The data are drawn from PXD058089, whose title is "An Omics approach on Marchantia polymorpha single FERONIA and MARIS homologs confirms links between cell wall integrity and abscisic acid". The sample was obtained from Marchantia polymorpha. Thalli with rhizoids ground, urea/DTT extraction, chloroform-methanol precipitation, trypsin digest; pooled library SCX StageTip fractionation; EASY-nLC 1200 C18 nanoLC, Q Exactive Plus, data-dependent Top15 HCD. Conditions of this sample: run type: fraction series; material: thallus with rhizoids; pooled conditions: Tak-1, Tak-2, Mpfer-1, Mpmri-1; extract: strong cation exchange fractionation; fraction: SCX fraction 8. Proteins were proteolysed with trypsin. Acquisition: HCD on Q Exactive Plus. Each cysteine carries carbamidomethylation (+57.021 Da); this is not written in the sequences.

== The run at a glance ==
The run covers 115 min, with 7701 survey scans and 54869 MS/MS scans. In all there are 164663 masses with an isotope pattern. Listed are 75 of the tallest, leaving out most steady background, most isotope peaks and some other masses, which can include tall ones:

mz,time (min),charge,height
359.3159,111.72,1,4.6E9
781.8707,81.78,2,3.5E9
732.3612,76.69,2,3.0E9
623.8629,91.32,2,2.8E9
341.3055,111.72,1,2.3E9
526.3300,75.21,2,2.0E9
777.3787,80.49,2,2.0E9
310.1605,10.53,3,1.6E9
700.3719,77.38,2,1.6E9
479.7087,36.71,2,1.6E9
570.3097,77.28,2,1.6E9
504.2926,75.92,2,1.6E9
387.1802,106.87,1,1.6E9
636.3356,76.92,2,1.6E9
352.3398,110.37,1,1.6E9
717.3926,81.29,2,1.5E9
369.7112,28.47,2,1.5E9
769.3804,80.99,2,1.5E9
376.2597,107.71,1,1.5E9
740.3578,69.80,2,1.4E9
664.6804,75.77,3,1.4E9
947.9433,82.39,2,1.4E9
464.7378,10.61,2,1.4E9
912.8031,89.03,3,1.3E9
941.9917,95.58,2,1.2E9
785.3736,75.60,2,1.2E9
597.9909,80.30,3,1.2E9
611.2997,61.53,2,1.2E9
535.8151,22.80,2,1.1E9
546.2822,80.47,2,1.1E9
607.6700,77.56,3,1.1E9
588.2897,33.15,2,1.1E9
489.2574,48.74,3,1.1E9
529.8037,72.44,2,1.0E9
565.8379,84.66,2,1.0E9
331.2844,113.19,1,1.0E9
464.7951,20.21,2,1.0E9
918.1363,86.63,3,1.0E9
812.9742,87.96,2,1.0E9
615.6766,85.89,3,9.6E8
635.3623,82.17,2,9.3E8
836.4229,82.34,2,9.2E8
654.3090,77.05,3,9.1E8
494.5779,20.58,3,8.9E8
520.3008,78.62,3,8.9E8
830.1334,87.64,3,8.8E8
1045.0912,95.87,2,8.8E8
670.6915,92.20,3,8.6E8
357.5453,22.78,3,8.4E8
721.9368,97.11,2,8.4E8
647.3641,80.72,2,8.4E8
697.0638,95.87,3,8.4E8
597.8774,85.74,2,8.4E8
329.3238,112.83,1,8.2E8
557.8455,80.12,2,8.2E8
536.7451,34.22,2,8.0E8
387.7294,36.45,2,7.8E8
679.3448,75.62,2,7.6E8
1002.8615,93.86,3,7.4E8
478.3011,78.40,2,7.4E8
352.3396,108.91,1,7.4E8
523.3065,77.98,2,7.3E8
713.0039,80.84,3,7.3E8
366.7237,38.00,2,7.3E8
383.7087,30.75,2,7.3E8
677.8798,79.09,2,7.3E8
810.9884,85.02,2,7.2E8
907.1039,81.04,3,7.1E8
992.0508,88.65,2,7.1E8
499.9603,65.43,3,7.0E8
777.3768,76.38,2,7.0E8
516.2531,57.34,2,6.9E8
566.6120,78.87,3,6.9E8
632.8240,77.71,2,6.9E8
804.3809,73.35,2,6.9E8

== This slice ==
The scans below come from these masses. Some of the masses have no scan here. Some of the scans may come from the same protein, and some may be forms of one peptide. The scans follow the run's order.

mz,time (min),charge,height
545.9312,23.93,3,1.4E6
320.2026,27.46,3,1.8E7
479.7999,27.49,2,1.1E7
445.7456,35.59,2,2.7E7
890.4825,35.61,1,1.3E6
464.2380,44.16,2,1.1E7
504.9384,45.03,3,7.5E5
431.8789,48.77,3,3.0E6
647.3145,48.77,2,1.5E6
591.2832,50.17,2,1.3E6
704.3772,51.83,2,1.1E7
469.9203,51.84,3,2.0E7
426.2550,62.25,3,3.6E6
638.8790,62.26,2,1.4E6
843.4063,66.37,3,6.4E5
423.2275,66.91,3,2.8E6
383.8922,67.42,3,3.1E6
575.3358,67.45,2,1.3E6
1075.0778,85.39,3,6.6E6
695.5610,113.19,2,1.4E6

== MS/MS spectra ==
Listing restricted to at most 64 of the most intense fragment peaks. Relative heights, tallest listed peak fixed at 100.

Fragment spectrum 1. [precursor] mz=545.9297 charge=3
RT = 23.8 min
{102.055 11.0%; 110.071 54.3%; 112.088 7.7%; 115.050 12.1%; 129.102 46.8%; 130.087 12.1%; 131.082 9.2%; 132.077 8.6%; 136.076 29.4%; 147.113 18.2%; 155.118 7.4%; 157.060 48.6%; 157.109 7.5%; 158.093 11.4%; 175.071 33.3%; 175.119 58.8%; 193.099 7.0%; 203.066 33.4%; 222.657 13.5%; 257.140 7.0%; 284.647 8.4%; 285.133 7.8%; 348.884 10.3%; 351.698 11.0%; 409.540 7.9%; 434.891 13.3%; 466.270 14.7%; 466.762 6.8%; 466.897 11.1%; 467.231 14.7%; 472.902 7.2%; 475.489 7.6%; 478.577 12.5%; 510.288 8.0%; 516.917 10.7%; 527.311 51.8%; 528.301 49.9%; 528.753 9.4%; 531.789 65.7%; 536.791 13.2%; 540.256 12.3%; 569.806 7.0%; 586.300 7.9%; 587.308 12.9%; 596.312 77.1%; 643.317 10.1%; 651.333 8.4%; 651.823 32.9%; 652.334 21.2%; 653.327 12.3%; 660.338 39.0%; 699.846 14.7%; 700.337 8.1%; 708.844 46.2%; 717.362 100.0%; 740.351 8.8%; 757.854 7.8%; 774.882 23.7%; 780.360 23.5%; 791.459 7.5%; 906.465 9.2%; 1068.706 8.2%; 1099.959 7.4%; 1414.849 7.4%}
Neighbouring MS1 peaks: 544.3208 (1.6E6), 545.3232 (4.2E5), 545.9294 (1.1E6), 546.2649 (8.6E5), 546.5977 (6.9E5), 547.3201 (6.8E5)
What each peak is: 175.119 (y1), 222.657 (y3++), 351.698 (y5++), 466.270 (y7++), 531.789 (y8++), 596.312 (y9++), 660.338 (y10++), 717.362 (y11++), 478.577 (y11+++), 774.882 (y12++), 516.917 (y12+++), 203.066 (b2), 157.109 (y1-H2O), 158.093 (y1-NH3), 587.308 (y9-H2O++), 651.333 (y10-H2O++), 651.823 (y10-NH3++), 708.844 (y11-NH3++), 175.071 (a2), 540.256 (p-NH3+++), 102.055 (immonium E), 112.088 (immonium R-NH3)
Candidate: SDNQEMTKEELRR
Posterior probability: 99%
Protein: FACT complex subunit (AXG93_522s1060, A0A176VWB1)

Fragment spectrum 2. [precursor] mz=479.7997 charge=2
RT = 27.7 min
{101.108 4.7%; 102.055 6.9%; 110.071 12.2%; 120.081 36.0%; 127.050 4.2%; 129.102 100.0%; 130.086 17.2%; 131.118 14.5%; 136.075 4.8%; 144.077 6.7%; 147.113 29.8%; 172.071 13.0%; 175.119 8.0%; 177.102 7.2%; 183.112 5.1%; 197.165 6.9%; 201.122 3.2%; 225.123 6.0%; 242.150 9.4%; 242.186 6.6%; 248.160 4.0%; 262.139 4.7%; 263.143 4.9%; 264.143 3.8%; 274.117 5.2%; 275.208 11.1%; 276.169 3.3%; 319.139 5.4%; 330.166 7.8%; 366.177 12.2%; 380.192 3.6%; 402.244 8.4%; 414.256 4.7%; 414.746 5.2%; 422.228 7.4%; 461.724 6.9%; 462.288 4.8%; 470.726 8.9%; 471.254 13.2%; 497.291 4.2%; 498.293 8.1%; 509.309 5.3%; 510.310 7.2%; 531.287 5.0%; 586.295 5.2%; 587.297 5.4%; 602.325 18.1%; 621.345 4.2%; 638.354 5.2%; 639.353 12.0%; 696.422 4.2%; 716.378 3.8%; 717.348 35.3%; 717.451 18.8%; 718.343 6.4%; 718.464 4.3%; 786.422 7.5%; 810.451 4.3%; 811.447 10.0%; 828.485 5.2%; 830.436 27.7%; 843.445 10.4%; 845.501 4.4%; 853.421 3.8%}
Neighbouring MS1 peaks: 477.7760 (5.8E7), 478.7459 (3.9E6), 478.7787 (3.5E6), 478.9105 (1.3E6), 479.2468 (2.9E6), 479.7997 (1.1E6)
What each peak is: 147.113 (y1), 275.208 (y2), 717.451 (y6), 845.501 (y7), 242.150 (b2), 129.102 (y1-H2O), 130.086 (y1-NH3), 828.485 (y7-NH3), 414.256 (y7-H2O++), 414.746 (y7-NH3++), 225.123 (b2-NH3), 101.108 (immonium K), 102.055 (immonium E)
Candidate: LQSELLKK
Posterior probability: 98%
Protein: 50S ribosomal protein 5, chloroplastic (AXG93_1952s1150, A0A176WLM1)
Probably co-isolated: KLDAEGLGR (2+, m/z 479.77): 175.119 (y1), 242.186 (b2), 402.244 (y4), 531.287 (y5), 602.325 (y6), 717.348 (y7), 830.436 (y8)

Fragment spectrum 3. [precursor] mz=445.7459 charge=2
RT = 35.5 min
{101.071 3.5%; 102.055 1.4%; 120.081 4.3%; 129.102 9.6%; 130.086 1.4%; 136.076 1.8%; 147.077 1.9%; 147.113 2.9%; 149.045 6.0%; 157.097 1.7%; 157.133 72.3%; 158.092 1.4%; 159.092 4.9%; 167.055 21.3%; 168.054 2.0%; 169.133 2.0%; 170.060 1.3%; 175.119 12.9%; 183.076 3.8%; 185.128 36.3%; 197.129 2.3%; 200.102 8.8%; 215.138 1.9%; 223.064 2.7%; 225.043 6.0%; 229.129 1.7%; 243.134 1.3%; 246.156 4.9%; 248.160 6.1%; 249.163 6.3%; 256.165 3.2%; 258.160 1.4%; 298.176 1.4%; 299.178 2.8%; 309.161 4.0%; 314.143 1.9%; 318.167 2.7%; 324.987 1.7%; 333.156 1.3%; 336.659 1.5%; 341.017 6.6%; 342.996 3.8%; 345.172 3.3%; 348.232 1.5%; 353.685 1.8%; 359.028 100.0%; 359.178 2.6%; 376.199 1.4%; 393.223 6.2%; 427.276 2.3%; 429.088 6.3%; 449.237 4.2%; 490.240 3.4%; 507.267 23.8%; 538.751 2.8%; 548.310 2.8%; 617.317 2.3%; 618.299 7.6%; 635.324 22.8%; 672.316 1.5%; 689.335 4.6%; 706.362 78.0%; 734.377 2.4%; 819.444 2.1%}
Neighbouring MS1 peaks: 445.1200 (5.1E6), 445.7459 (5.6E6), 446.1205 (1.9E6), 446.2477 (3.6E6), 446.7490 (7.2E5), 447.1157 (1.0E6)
What each peak is: 175.119 (y1), 246.156 (y2), 393.223 (y3), 507.267 (y4), 635.324 (y5), 318.167 (y5++), 706.362 (y6), 353.685 (y6++), 819.444 (y7), 185.128 (b2), 256.165 (b3), 158.092 (y1-NH3), 229.129 (y2-NH3), 376.199 (y3-NH3), 490.240 (y4-NH3), 618.299 (y5-NH3), 689.335 (y6-NH3), 345.172 (y6-NH3++), 157.133 (a2), 200.102 (internal AQ), 314.143 (internal AQN), 333.156 (internal NFA), 101.071 (immonium Q), 120.081 (immonium F)
Candidate: ALAQNFAR
Posterior probability: 99%
Protein: Peroxidase (AXG93_1054s1620, A0A176WPC6)

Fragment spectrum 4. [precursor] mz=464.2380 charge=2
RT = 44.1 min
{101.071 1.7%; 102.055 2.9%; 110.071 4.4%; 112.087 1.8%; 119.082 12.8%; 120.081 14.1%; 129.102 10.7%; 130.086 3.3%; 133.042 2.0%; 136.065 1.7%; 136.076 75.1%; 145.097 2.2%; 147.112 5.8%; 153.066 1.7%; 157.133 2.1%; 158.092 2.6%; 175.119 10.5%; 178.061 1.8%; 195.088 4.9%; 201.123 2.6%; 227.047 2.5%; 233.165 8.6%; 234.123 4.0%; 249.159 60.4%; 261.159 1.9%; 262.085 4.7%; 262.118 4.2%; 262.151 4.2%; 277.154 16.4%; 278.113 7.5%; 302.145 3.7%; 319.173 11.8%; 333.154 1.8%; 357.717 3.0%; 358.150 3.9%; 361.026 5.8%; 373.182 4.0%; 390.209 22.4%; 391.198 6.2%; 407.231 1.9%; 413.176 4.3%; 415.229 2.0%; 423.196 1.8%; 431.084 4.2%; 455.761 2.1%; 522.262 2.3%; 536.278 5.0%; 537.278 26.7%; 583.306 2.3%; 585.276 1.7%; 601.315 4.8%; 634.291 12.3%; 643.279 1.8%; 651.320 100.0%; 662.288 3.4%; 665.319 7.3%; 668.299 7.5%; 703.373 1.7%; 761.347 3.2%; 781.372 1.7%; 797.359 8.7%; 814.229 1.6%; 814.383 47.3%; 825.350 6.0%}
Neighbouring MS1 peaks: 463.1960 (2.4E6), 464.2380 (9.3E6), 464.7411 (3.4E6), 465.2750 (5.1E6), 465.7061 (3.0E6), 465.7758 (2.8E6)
What each peak is: 175.119 (y1), 262.151 (y2), 319.173 (y3), 390.209 (y4), 537.278 (y5), 651.320 (y6), 814.383 (y7), 277.154 (b2), 391.198 (b3), 158.092 (y1-NH3), 302.145 (y3-NH3), 634.291 (y6-NH3), 797.359 (y7-NH3), 373.182 (b3-H2O), 249.159 (a2), 234.123 (internal NF-CO), 262.118 (internal NF), 278.113 (internal YN), 333.154 (internal NFA), 112.087 (immonium R-NH3), 120.081 (immonium F), 136.076 (immonium Y)
Candidate: IYNFAGSR
Posterior probability: 99%
Protein: Peroxidase (AXG93_1054s1620, A0A176WPC6)

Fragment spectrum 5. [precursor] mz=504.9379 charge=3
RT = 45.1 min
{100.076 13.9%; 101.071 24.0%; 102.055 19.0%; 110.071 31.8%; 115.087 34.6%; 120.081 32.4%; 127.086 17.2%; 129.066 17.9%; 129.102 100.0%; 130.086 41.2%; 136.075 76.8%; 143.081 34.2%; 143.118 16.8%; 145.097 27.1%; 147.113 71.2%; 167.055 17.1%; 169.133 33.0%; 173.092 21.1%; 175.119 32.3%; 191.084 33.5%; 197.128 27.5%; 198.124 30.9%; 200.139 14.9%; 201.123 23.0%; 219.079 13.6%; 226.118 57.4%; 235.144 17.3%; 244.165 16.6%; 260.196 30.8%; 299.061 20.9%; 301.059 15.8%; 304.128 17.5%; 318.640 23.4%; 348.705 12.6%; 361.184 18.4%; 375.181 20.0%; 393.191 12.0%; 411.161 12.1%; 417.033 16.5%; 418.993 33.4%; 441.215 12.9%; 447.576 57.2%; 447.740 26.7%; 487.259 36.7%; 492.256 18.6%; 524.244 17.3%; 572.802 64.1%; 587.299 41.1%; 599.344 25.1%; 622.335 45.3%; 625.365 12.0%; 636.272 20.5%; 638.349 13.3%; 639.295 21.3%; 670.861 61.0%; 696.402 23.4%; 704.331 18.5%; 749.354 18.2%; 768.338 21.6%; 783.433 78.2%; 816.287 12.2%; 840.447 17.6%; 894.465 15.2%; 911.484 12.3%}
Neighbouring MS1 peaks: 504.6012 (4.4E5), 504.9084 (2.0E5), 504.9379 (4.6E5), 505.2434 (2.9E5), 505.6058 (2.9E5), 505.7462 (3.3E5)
What each peak is: 175.119 (y1), 599.344 (y5), 696.402 (y6), 348.705 (y6++), 783.433 (y7), 840.447 (y8), 219.079 (b2), 638.349 (y12-H2O++), 191.084 (a2), 102.055 (immonium E)
Candidate: SMEPVKGSPPEVVR as its M+1 isotope
Posterior probability: 65%
Also possible: none of these [35%]
Protein: Uncharacterized protein (Mp_4g18450, A0AAF6BB96), if the peptide is right

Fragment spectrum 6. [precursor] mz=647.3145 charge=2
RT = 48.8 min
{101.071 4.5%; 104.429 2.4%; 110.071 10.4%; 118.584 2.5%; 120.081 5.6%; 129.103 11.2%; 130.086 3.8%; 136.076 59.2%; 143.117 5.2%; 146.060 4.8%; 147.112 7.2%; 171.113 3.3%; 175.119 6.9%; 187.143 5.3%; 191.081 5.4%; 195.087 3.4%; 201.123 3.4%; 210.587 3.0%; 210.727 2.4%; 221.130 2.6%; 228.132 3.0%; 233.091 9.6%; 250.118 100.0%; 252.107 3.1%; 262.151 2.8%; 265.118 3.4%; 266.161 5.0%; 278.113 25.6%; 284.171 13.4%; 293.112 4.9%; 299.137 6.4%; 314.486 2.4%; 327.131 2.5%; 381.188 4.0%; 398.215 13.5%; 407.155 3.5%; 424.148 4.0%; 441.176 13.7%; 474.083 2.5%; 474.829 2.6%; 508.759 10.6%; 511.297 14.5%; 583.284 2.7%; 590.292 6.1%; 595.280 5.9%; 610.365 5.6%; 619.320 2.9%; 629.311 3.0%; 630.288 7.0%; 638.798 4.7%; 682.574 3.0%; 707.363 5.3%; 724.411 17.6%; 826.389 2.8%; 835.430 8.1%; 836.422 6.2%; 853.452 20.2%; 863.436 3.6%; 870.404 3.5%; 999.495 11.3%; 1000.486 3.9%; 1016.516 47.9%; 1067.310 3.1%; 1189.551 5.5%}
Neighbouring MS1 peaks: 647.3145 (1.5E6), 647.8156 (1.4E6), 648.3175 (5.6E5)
What each peak is: 147.112 (y1), 284.171 (y2), 398.215 (y3), 511.297 (y4), 610.365 (y5), 724.411 (y6), 853.452 (y7), 1016.516 (y8), 508.759 (y8++), 590.292 (y9++), 278.113 (b2), 441.176 (b3), 129.103 (y1-H2O), 130.086 (y1-NH3), 266.161 (y2-H2O), 381.188 (y3-NH3), 835.430 (y7-H2O), 836.422 (y7-NH3), 999.495 (y8-NH3), 424.148 (b3-NH3), 250.118 (a2), 638.798 (p-NH3++), 228.132 (internal LN), 252.107 (internal NH), 265.118 (internal YE-CO), 293.112 (internal YE), 299.137 (internal YY-CO), 327.131 (internal YY), 407.155 (internal YEN), 110.071 (immonium H), 136.076 (immonium Y)
Candidate: NYYENVLNHK
Posterior probability: 99%
Protein: Peroxidase (AXG93_1054s1620, A0A176WPC6)

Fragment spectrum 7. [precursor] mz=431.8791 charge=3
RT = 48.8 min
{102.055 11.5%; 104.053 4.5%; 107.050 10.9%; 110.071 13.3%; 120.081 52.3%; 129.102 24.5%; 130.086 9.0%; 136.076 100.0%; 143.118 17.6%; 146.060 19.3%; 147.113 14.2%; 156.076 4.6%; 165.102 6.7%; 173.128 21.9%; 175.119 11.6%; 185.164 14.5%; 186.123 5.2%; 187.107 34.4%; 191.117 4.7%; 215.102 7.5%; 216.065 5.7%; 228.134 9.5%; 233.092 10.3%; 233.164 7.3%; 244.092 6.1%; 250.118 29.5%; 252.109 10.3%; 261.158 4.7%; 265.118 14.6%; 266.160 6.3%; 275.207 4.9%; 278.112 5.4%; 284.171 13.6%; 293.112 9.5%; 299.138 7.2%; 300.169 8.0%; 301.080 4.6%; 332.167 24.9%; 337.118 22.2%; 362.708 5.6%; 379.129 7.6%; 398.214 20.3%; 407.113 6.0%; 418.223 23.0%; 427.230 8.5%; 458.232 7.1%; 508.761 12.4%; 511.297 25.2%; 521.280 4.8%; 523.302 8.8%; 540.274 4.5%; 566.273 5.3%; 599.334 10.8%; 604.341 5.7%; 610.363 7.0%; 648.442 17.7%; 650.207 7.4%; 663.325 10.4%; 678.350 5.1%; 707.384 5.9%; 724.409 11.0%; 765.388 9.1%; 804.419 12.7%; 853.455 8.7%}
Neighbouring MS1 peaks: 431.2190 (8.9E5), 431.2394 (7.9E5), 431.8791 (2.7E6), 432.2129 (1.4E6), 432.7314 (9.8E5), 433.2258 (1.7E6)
The same neutral mass as scan 6, in a different charge state and at about the same time. Recurring here: scan 6's y1, y2, y3, y4, y5, y6, y7 and y8++.
What each peak is: 147.113 (y1), 284.171 (y2), 398.214 (y3), 511.297 (y4), 610.363 (y5), 724.409 (y6), 362.708 (y6++), 853.455 (y7), 427.230 (y7++), 508.761 (y8++), 278.112 (b2), 129.102 (y1-H2O), 130.086 (y1-NH3), 266.160 (y2-H2O), 707.384 (y6-NH3), 418.223 (y7-H2O++), 250.118 (a2), 102.055 (immonium E), 110.071 (immonium H), 136.076 (immonium Y)
Candidate: NYYENVLNHK
Posterior probability: 99%
Protein: Peroxidase (AXG93_1054s1620, A0A176WPC6)

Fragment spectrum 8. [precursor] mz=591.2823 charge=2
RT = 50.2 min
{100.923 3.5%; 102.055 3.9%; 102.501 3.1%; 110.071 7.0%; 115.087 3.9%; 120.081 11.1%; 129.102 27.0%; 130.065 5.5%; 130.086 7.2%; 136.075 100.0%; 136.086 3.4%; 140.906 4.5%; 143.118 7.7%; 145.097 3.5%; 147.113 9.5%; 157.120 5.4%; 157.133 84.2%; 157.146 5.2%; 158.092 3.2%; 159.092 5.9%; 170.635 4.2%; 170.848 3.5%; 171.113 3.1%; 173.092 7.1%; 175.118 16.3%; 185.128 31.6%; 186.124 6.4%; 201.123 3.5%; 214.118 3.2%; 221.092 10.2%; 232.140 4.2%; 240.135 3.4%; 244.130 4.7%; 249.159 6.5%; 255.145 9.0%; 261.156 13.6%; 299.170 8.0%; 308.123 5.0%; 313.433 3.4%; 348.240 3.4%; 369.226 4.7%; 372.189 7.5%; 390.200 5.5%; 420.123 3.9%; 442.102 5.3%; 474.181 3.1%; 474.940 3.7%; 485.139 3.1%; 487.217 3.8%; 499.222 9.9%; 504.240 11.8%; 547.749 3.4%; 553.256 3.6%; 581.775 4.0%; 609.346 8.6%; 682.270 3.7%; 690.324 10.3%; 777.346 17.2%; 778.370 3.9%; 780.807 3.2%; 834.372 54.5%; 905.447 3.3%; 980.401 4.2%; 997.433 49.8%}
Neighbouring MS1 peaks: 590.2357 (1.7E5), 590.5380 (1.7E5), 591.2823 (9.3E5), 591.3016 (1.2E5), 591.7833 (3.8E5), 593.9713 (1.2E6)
What each peak is: 147.113 (y1), 261.156 (y2), 390.200 (y3), 504.240 (y4), 690.324 (y5), 777.346 (y6), 834.372 (y7), 997.433 (y8), 499.222 (y8++), 185.128 (b2), 129.102 (y1-H2O), 130.086 (y1-NH3), 244.130 (y2-NH3), 372.189 (y3-H2O), 487.217 (y4-NH3), 980.401 (y8-NH3), 157.133 (a2), 221.092 (internal YG), 308.123 (internal YGS), 102.055 (immonium E), 136.075 (immonium Y), 159.092 (immonium W)
Candidate: ALYGSWNENK
Posterior probability: 99%
Protein: FACT complex subunit (AXG93_522s1060, A0A176VWB1)

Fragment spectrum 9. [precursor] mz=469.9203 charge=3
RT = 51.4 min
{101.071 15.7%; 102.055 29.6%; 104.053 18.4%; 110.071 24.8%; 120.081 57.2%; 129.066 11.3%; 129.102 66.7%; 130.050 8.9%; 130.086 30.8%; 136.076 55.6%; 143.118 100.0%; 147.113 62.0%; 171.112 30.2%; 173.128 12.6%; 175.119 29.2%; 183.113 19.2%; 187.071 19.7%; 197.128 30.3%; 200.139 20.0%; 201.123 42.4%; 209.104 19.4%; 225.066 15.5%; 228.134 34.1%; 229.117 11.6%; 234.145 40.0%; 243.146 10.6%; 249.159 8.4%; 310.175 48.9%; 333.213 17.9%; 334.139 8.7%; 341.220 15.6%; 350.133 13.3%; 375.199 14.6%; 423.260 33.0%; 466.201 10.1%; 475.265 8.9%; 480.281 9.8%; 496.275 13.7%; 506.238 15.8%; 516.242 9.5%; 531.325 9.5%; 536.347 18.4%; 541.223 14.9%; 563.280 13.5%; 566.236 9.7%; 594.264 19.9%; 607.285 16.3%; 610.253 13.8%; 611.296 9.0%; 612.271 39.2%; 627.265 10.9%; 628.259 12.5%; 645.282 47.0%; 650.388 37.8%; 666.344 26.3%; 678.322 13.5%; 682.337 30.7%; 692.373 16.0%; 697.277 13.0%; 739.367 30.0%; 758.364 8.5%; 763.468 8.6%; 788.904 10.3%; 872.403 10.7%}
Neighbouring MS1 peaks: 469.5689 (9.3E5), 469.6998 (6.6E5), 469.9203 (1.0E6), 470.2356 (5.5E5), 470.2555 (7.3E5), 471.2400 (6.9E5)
What each peak is: 147.113 (y1), 310.175 (y2), 423.260 (y3), 536.347 (y4), 650.388 (y5), 763.468 (y6), 475.265 (y8++), 243.146 (b2), 516.242 (b5), 645.282 (b6), 758.364 (b7), 872.403 (b8), 129.102 (y1-H2O), 130.086 (y1-NH3), 627.265 (b6-H2O), 628.259 (b6-NH3), 341.220 (internal INI), 102.055 (immonium E), 136.076 (immonium Y)
Candidate: NKESGEINILYK
Posterior probability: 99%
Protein: Sigma 54 modulation/S30EA ribosomal protein C-terminal domain-containing protein (AXG93_1513s1140, A0A176W9G9)

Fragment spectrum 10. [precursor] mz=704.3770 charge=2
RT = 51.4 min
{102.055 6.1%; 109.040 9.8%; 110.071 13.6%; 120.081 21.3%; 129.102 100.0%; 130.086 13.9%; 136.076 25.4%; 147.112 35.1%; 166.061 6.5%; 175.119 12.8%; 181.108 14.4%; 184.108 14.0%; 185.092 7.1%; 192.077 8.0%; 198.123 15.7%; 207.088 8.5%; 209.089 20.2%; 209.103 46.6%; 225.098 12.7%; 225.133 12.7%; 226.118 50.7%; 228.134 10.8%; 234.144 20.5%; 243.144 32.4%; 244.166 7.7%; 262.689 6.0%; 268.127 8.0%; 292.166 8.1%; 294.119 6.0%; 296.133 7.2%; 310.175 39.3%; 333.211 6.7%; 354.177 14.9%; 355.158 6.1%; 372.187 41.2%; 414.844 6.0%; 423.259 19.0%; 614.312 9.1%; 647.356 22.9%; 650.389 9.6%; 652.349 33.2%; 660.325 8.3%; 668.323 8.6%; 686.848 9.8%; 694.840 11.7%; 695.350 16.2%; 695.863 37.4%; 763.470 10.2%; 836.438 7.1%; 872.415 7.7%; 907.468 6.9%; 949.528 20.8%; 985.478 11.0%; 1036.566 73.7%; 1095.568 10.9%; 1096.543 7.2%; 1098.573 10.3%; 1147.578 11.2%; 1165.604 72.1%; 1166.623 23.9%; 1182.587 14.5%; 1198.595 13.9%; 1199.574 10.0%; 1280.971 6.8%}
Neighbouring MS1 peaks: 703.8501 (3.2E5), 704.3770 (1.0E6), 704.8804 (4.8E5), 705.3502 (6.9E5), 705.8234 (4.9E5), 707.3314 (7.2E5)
The same neutral mass as scan 9, in a different charge state and at about the same time. Recurring here: scan 9's b2, b8, y1, y2, y3, y5 and y6.
What each peak is: 147.112 (y1), 310.175 (y2), 423.259 (y3), 650.389 (y5), 763.470 (y6), 949.528 (y8), 1036.566 (y9), 1165.604 (y10), 647.356 (y11++), 243.144 (b2), 372.187 (b3), 872.415 (b8), 985.478 (b9), 1098.573 (b10), 129.102 (y1-H2O), 130.086 (y1-NH3), 292.166 (y2-H2O), 225.133 (b2-H2O), 226.118 (b2-NH3), 354.177 (b3-H2O), 355.158 (b3-NH3), 695.863 (p-NH3++), 228.134 (internal IN), 102.055 (immonium E), 136.076 (immonium Y)
Candidate: NKESGEINILYK
Posterior probability: 99%
Protein: Sigma 54 modulation/S30EA ribosomal protein C-terminal domain-containing protein (AXG93_1513s1140, A0A176W9G9)

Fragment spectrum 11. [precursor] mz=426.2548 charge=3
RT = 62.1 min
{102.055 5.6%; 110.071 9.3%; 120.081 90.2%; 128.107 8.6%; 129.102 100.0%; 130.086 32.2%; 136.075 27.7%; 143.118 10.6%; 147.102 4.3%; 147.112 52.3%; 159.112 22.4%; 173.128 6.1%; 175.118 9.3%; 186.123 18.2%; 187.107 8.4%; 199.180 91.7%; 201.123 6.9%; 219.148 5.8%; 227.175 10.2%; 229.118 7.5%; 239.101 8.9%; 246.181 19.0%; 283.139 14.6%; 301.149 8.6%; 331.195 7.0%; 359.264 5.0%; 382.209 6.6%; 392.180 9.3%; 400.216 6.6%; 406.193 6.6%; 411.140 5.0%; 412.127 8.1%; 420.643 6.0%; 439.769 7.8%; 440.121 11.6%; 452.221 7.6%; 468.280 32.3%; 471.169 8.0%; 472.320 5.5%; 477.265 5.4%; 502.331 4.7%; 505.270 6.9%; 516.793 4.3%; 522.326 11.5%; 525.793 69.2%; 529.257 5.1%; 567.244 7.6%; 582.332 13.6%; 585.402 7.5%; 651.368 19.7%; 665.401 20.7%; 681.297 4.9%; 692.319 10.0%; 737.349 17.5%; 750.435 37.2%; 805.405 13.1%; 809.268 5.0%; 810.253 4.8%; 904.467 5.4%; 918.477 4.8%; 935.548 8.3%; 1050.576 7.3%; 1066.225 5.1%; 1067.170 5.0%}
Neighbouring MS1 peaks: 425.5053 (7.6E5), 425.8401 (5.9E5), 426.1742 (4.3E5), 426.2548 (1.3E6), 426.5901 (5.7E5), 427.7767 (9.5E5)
What each peak is: 147.112 (y1), 246.181 (y2), 359.264 (y3), 522.326 (y4), 651.368 (y5), 750.435 (y6), 439.769 (y7++), 935.548 (y8), 468.280 (y8++), 1050.576 (y9), 525.793 (y9++), 582.332 (y10++), 227.175 (b2), 129.102 (y1-H2O), 130.086 (y1-NH3), 516.793 (y9-H2O++), 199.180 (a2), 186.123 (internal GK), 201.123 (internal ID-CO), 229.118 (internal ID), 301.149 (internal DGK), 392.180 (internal VEY), 400.216 (internal DGKV), 406.193 (internal EYL), 102.055 (immonium E), 136.075 (immonium Y)
Candidate: LIDGKVEYLVK
Posterior probability: 99%
Protein: Chromo domain-containing protein (AXG93_1474s1010, A0A176WCS3)

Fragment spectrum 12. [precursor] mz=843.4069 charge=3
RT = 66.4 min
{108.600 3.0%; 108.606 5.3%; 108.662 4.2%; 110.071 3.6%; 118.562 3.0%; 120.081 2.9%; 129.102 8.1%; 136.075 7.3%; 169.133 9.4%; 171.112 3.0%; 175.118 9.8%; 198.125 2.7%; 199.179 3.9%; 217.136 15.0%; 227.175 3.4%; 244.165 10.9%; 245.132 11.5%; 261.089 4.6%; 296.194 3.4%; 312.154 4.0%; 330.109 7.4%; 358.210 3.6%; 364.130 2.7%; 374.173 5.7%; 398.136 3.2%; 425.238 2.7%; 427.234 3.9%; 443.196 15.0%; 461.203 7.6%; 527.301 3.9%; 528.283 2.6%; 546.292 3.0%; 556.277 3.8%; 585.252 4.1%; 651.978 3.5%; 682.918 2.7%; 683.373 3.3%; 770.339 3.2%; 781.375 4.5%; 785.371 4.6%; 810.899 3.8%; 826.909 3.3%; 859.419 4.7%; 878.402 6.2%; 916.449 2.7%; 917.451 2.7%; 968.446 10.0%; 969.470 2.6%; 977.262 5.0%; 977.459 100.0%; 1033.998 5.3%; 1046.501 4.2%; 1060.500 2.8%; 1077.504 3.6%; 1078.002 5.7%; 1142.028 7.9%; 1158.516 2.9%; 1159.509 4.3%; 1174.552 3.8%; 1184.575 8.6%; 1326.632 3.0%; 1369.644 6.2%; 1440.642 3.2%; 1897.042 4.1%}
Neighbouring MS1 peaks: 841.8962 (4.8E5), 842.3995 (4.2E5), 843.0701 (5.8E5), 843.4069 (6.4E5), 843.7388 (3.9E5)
What each peak is: 175.118 (y1), 1184.575 (y11), 1369.644 (y14), 785.371 (y16++), 878.402 (y18++), 977.459 (y20++), 1033.998 (y21++), 1077.504 (y22++), 1142.028 (y23++), 245.132 (b2), 374.173 (b3), 461.203 (b4), 1158.516 (b11), 968.446 (y20-H2O++), 443.196 (b4-H2O), 556.277 (b5-H2O), 217.136 (a2), 261.089 (internal ME), 136.075 (immonium Y), 1078.002 (y22++ 13C)
Candidate: IMESIPTGEEAGGAGGTSSYESLKR as its M+1 isotope
Posterior probability: 90%
Protein: Uncharacterized protein (Mp_4g18450, A0AAF6BB96)

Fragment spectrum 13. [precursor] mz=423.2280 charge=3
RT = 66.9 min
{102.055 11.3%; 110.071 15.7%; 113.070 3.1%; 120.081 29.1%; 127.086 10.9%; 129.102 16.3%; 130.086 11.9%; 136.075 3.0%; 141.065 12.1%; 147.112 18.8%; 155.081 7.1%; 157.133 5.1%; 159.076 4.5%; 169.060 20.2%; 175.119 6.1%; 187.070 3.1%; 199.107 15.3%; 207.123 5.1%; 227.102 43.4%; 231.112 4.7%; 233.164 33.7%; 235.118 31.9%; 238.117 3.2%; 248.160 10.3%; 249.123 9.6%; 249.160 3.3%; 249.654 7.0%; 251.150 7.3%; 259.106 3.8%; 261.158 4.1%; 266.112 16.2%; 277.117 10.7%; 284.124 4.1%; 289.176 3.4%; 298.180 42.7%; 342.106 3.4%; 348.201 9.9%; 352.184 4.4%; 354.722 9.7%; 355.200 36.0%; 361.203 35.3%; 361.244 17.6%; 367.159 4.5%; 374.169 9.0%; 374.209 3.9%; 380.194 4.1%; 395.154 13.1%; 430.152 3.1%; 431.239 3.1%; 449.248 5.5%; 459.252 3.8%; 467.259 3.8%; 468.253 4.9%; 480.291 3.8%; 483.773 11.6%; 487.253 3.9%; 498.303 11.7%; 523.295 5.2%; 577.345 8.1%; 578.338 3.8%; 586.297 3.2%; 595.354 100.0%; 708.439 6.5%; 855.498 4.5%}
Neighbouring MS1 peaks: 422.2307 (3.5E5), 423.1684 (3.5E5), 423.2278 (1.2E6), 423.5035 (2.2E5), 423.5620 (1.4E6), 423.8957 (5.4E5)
What each peak is: 147.112 (y1), 248.160 (y2), 361.244 (y3), 498.303 (y4), 249.654 (y4++), 595.354 (y5), 298.180 (y5++), 708.439 (y6), 354.722 (y6++), 855.498 (y7), 361.203 (y9+++), 187.070 (b2), 284.124 (b3), 129.102 (y1-H2O), 130.086 (y1-NH3), 480.291 (y4-H2O), 577.345 (y5-H2O), 289.176 (y5-H2O++), 483.773 (y8-H2O++), 169.060 (b2-H2O), 266.112 (b3-H2O), 395.154 (b4-H2O), 102.055 (a1), 159.076 (a2), 127.086 (internal GP-CO), 155.081 (internal GP), 199.107 (internal PE-CO), 207.123 (internal PH-CO), 227.102 (internal PE), 233.164 (internal FI-CO), 235.118 (internal PH), 249.123 (internal EF-CO), 251.150 (internal HL), 259.106 (internal EF-H2O), 261.158 (internal FI), 277.117 (internal EF), 348.201 (internal IPH), 374.169 (internal PEF), 449.248 (internal PHLT), 487.253 (internal PEFI), 110.071 (immonium H), 120.081 (immonium F)
Candidate: EGPEFIPHLTK
Posterior probability: 99%
Protein: FACT complex subunit (AXG93_522s1060, A0A176VWB1)

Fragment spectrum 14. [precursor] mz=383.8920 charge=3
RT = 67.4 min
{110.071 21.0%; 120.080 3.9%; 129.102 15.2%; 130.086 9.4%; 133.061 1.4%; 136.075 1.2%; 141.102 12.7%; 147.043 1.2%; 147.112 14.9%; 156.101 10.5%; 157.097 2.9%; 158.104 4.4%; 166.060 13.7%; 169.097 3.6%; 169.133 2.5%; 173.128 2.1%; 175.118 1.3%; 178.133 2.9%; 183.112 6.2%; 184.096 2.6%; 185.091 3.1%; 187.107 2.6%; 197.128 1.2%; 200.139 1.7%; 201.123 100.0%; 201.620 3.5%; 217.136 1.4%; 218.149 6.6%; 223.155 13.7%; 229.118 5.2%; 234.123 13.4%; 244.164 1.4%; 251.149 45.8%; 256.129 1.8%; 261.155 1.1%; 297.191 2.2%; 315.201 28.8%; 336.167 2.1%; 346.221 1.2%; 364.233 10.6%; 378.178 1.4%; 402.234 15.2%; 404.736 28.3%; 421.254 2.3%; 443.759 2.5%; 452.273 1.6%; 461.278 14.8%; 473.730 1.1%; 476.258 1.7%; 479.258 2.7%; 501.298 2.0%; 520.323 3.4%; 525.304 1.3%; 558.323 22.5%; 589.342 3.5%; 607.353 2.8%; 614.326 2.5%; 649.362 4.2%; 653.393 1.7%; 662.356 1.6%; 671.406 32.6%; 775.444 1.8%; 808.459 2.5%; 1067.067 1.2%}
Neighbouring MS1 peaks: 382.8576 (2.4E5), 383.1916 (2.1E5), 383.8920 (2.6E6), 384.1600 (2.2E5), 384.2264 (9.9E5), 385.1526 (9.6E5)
What each peak is: 147.112 (y1), 218.149 (y2), 315.201 (y3), 158.104 (y3++), 402.234 (y4), 201.620 (y4++), 501.298 (y5), 558.323 (y6), 671.406 (y7), 808.459 (y8), 404.736 (y8++), 461.278 (y9++), 229.118 (b2), 479.258 (b4), 649.362 (b6), 129.102 (y1-H2O), 130.086 (y1-NH3), 200.139 (y2-H2O), 297.191 (y3-H2O), 653.393 (y7-H2O), 452.273 (y9-H2O++), 201.123 (a2), 141.102 (internal PA-CO), 157.097 (internal GV), 169.097 (internal PA), 185.091 (internal SP), 187.107 (internal VS), 223.155 (internal LH-CO), 251.149 (internal LH), 256.129 (internal SPA), 364.233 (internal ILH), 421.254 (internal LHLG), 110.071 (immonium H)
Candidate: DILHLGVSPAK
Posterior probability: 99%
Protein: Uncharacterized protein (Mp_4g18450, A0AAF6BB96)

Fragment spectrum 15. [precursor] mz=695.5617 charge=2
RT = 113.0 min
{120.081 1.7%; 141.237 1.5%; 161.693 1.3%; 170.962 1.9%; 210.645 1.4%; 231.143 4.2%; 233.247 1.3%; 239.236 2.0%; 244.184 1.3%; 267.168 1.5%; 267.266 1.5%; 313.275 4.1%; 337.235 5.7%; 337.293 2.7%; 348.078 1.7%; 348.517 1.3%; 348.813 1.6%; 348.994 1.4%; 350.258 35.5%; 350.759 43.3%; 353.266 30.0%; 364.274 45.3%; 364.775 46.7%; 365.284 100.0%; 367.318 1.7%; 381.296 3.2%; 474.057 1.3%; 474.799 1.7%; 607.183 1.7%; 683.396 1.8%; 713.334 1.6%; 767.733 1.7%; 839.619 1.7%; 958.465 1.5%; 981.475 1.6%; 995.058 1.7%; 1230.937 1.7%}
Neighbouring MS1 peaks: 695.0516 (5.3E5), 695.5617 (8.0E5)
What each peak is: none made
Candidate: no reliable match

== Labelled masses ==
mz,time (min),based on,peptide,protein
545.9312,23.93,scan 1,SDNQEMTKEELRR,FACT complex subunit (A0A176VWB1)
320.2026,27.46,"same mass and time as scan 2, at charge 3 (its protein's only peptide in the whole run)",LQSELLKK,"50S ribosomal protein 5, chloroplastic (A0A176WLM1) (rests on one peptide)"
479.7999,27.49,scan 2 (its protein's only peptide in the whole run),LQSELLKK,"50S ribosomal protein 5, chloroplastic (A0A176WLM1) (rests on one peptide)"
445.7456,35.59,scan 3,ALAQNFAR,Peroxidase (A0A176WPC6)
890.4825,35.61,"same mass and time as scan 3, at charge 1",ALAQNFAR,Peroxidase (A0A176WPC6)
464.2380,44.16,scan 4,IYNFAGSR,Peroxidase (A0A176WPC6)
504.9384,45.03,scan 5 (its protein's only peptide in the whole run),SMEPVKGSPPEVVR as its M+1 isotope (uncertain),"Uncharacterized protein (A0AAF6BB96), if the peptide is right (rests on one peptide)"
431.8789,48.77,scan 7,NYYENVLNHK,Peroxidase (A0A176WPC6)
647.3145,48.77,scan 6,NYYENVLNHK,Peroxidase (A0A176WPC6)
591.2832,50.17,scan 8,ALYGSWNENK,FACT complex subunit (A0A176VWB1)
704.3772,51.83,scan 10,NKESGEINILYK,Sigma 54 modulation/S30EA ribosomal protein C-terminal domain-containing protein (A0A176W9G9)
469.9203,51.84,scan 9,NKESGEINILYK,Sigma 54 modulation/S30EA ribosomal protein C-terminal domain-containing protein (A0A176W9G9)
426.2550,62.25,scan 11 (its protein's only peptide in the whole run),LIDGKVEYLVK,Chromo domain-containing protein (A0A176WCS3) (rests on one peptide)
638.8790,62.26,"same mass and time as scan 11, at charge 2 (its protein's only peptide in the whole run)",LIDGKVEYLVK,Chromo domain-containing protein (A0A176WCS3) (rests on one peptide)
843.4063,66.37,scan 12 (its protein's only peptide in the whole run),IMESIPTGEEAGGAGGTSSYESLKR as its M+1 isotope,Uncharacterized protein (A0AAF6BB96) (rests on one peptide)
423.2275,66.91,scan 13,EGPEFIPHLTK,FACT complex subunit (A0A176VWB1)
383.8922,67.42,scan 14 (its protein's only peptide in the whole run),DILHLGVSPAK,Uncharacterized protein (A0AAF6BB96) (rests on one peptide)
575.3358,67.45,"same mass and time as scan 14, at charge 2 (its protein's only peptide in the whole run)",DILHLGVSPAK,Uncharacterized protein (A0AAF6BB96) (rests on one peptide)
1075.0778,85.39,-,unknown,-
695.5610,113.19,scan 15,unknown,-

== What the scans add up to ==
- Scans 1, 8 and 13: 3 peptides of FACT complex subunit (AXG93_522s1060, A0A176VWB1). These scans cover residues 87-96, 410-420 and 541-553 of its 1120 residues.
- Scans 3, 4, 6 and 7: 3 peptides of Peroxidase (AXG93_1054s1620, A0A176WPC6). These scans cover residues 170-177, 206-213 and 257-266 of its 328 residues.
- Scans 12 and 14: 2 peptides of Uncharacterized protein (Mp_4g18450, A0AAF6BB96). These scans cover residues 94-118 and 245-255 of its 633 residues. Scan 5 may belong here too.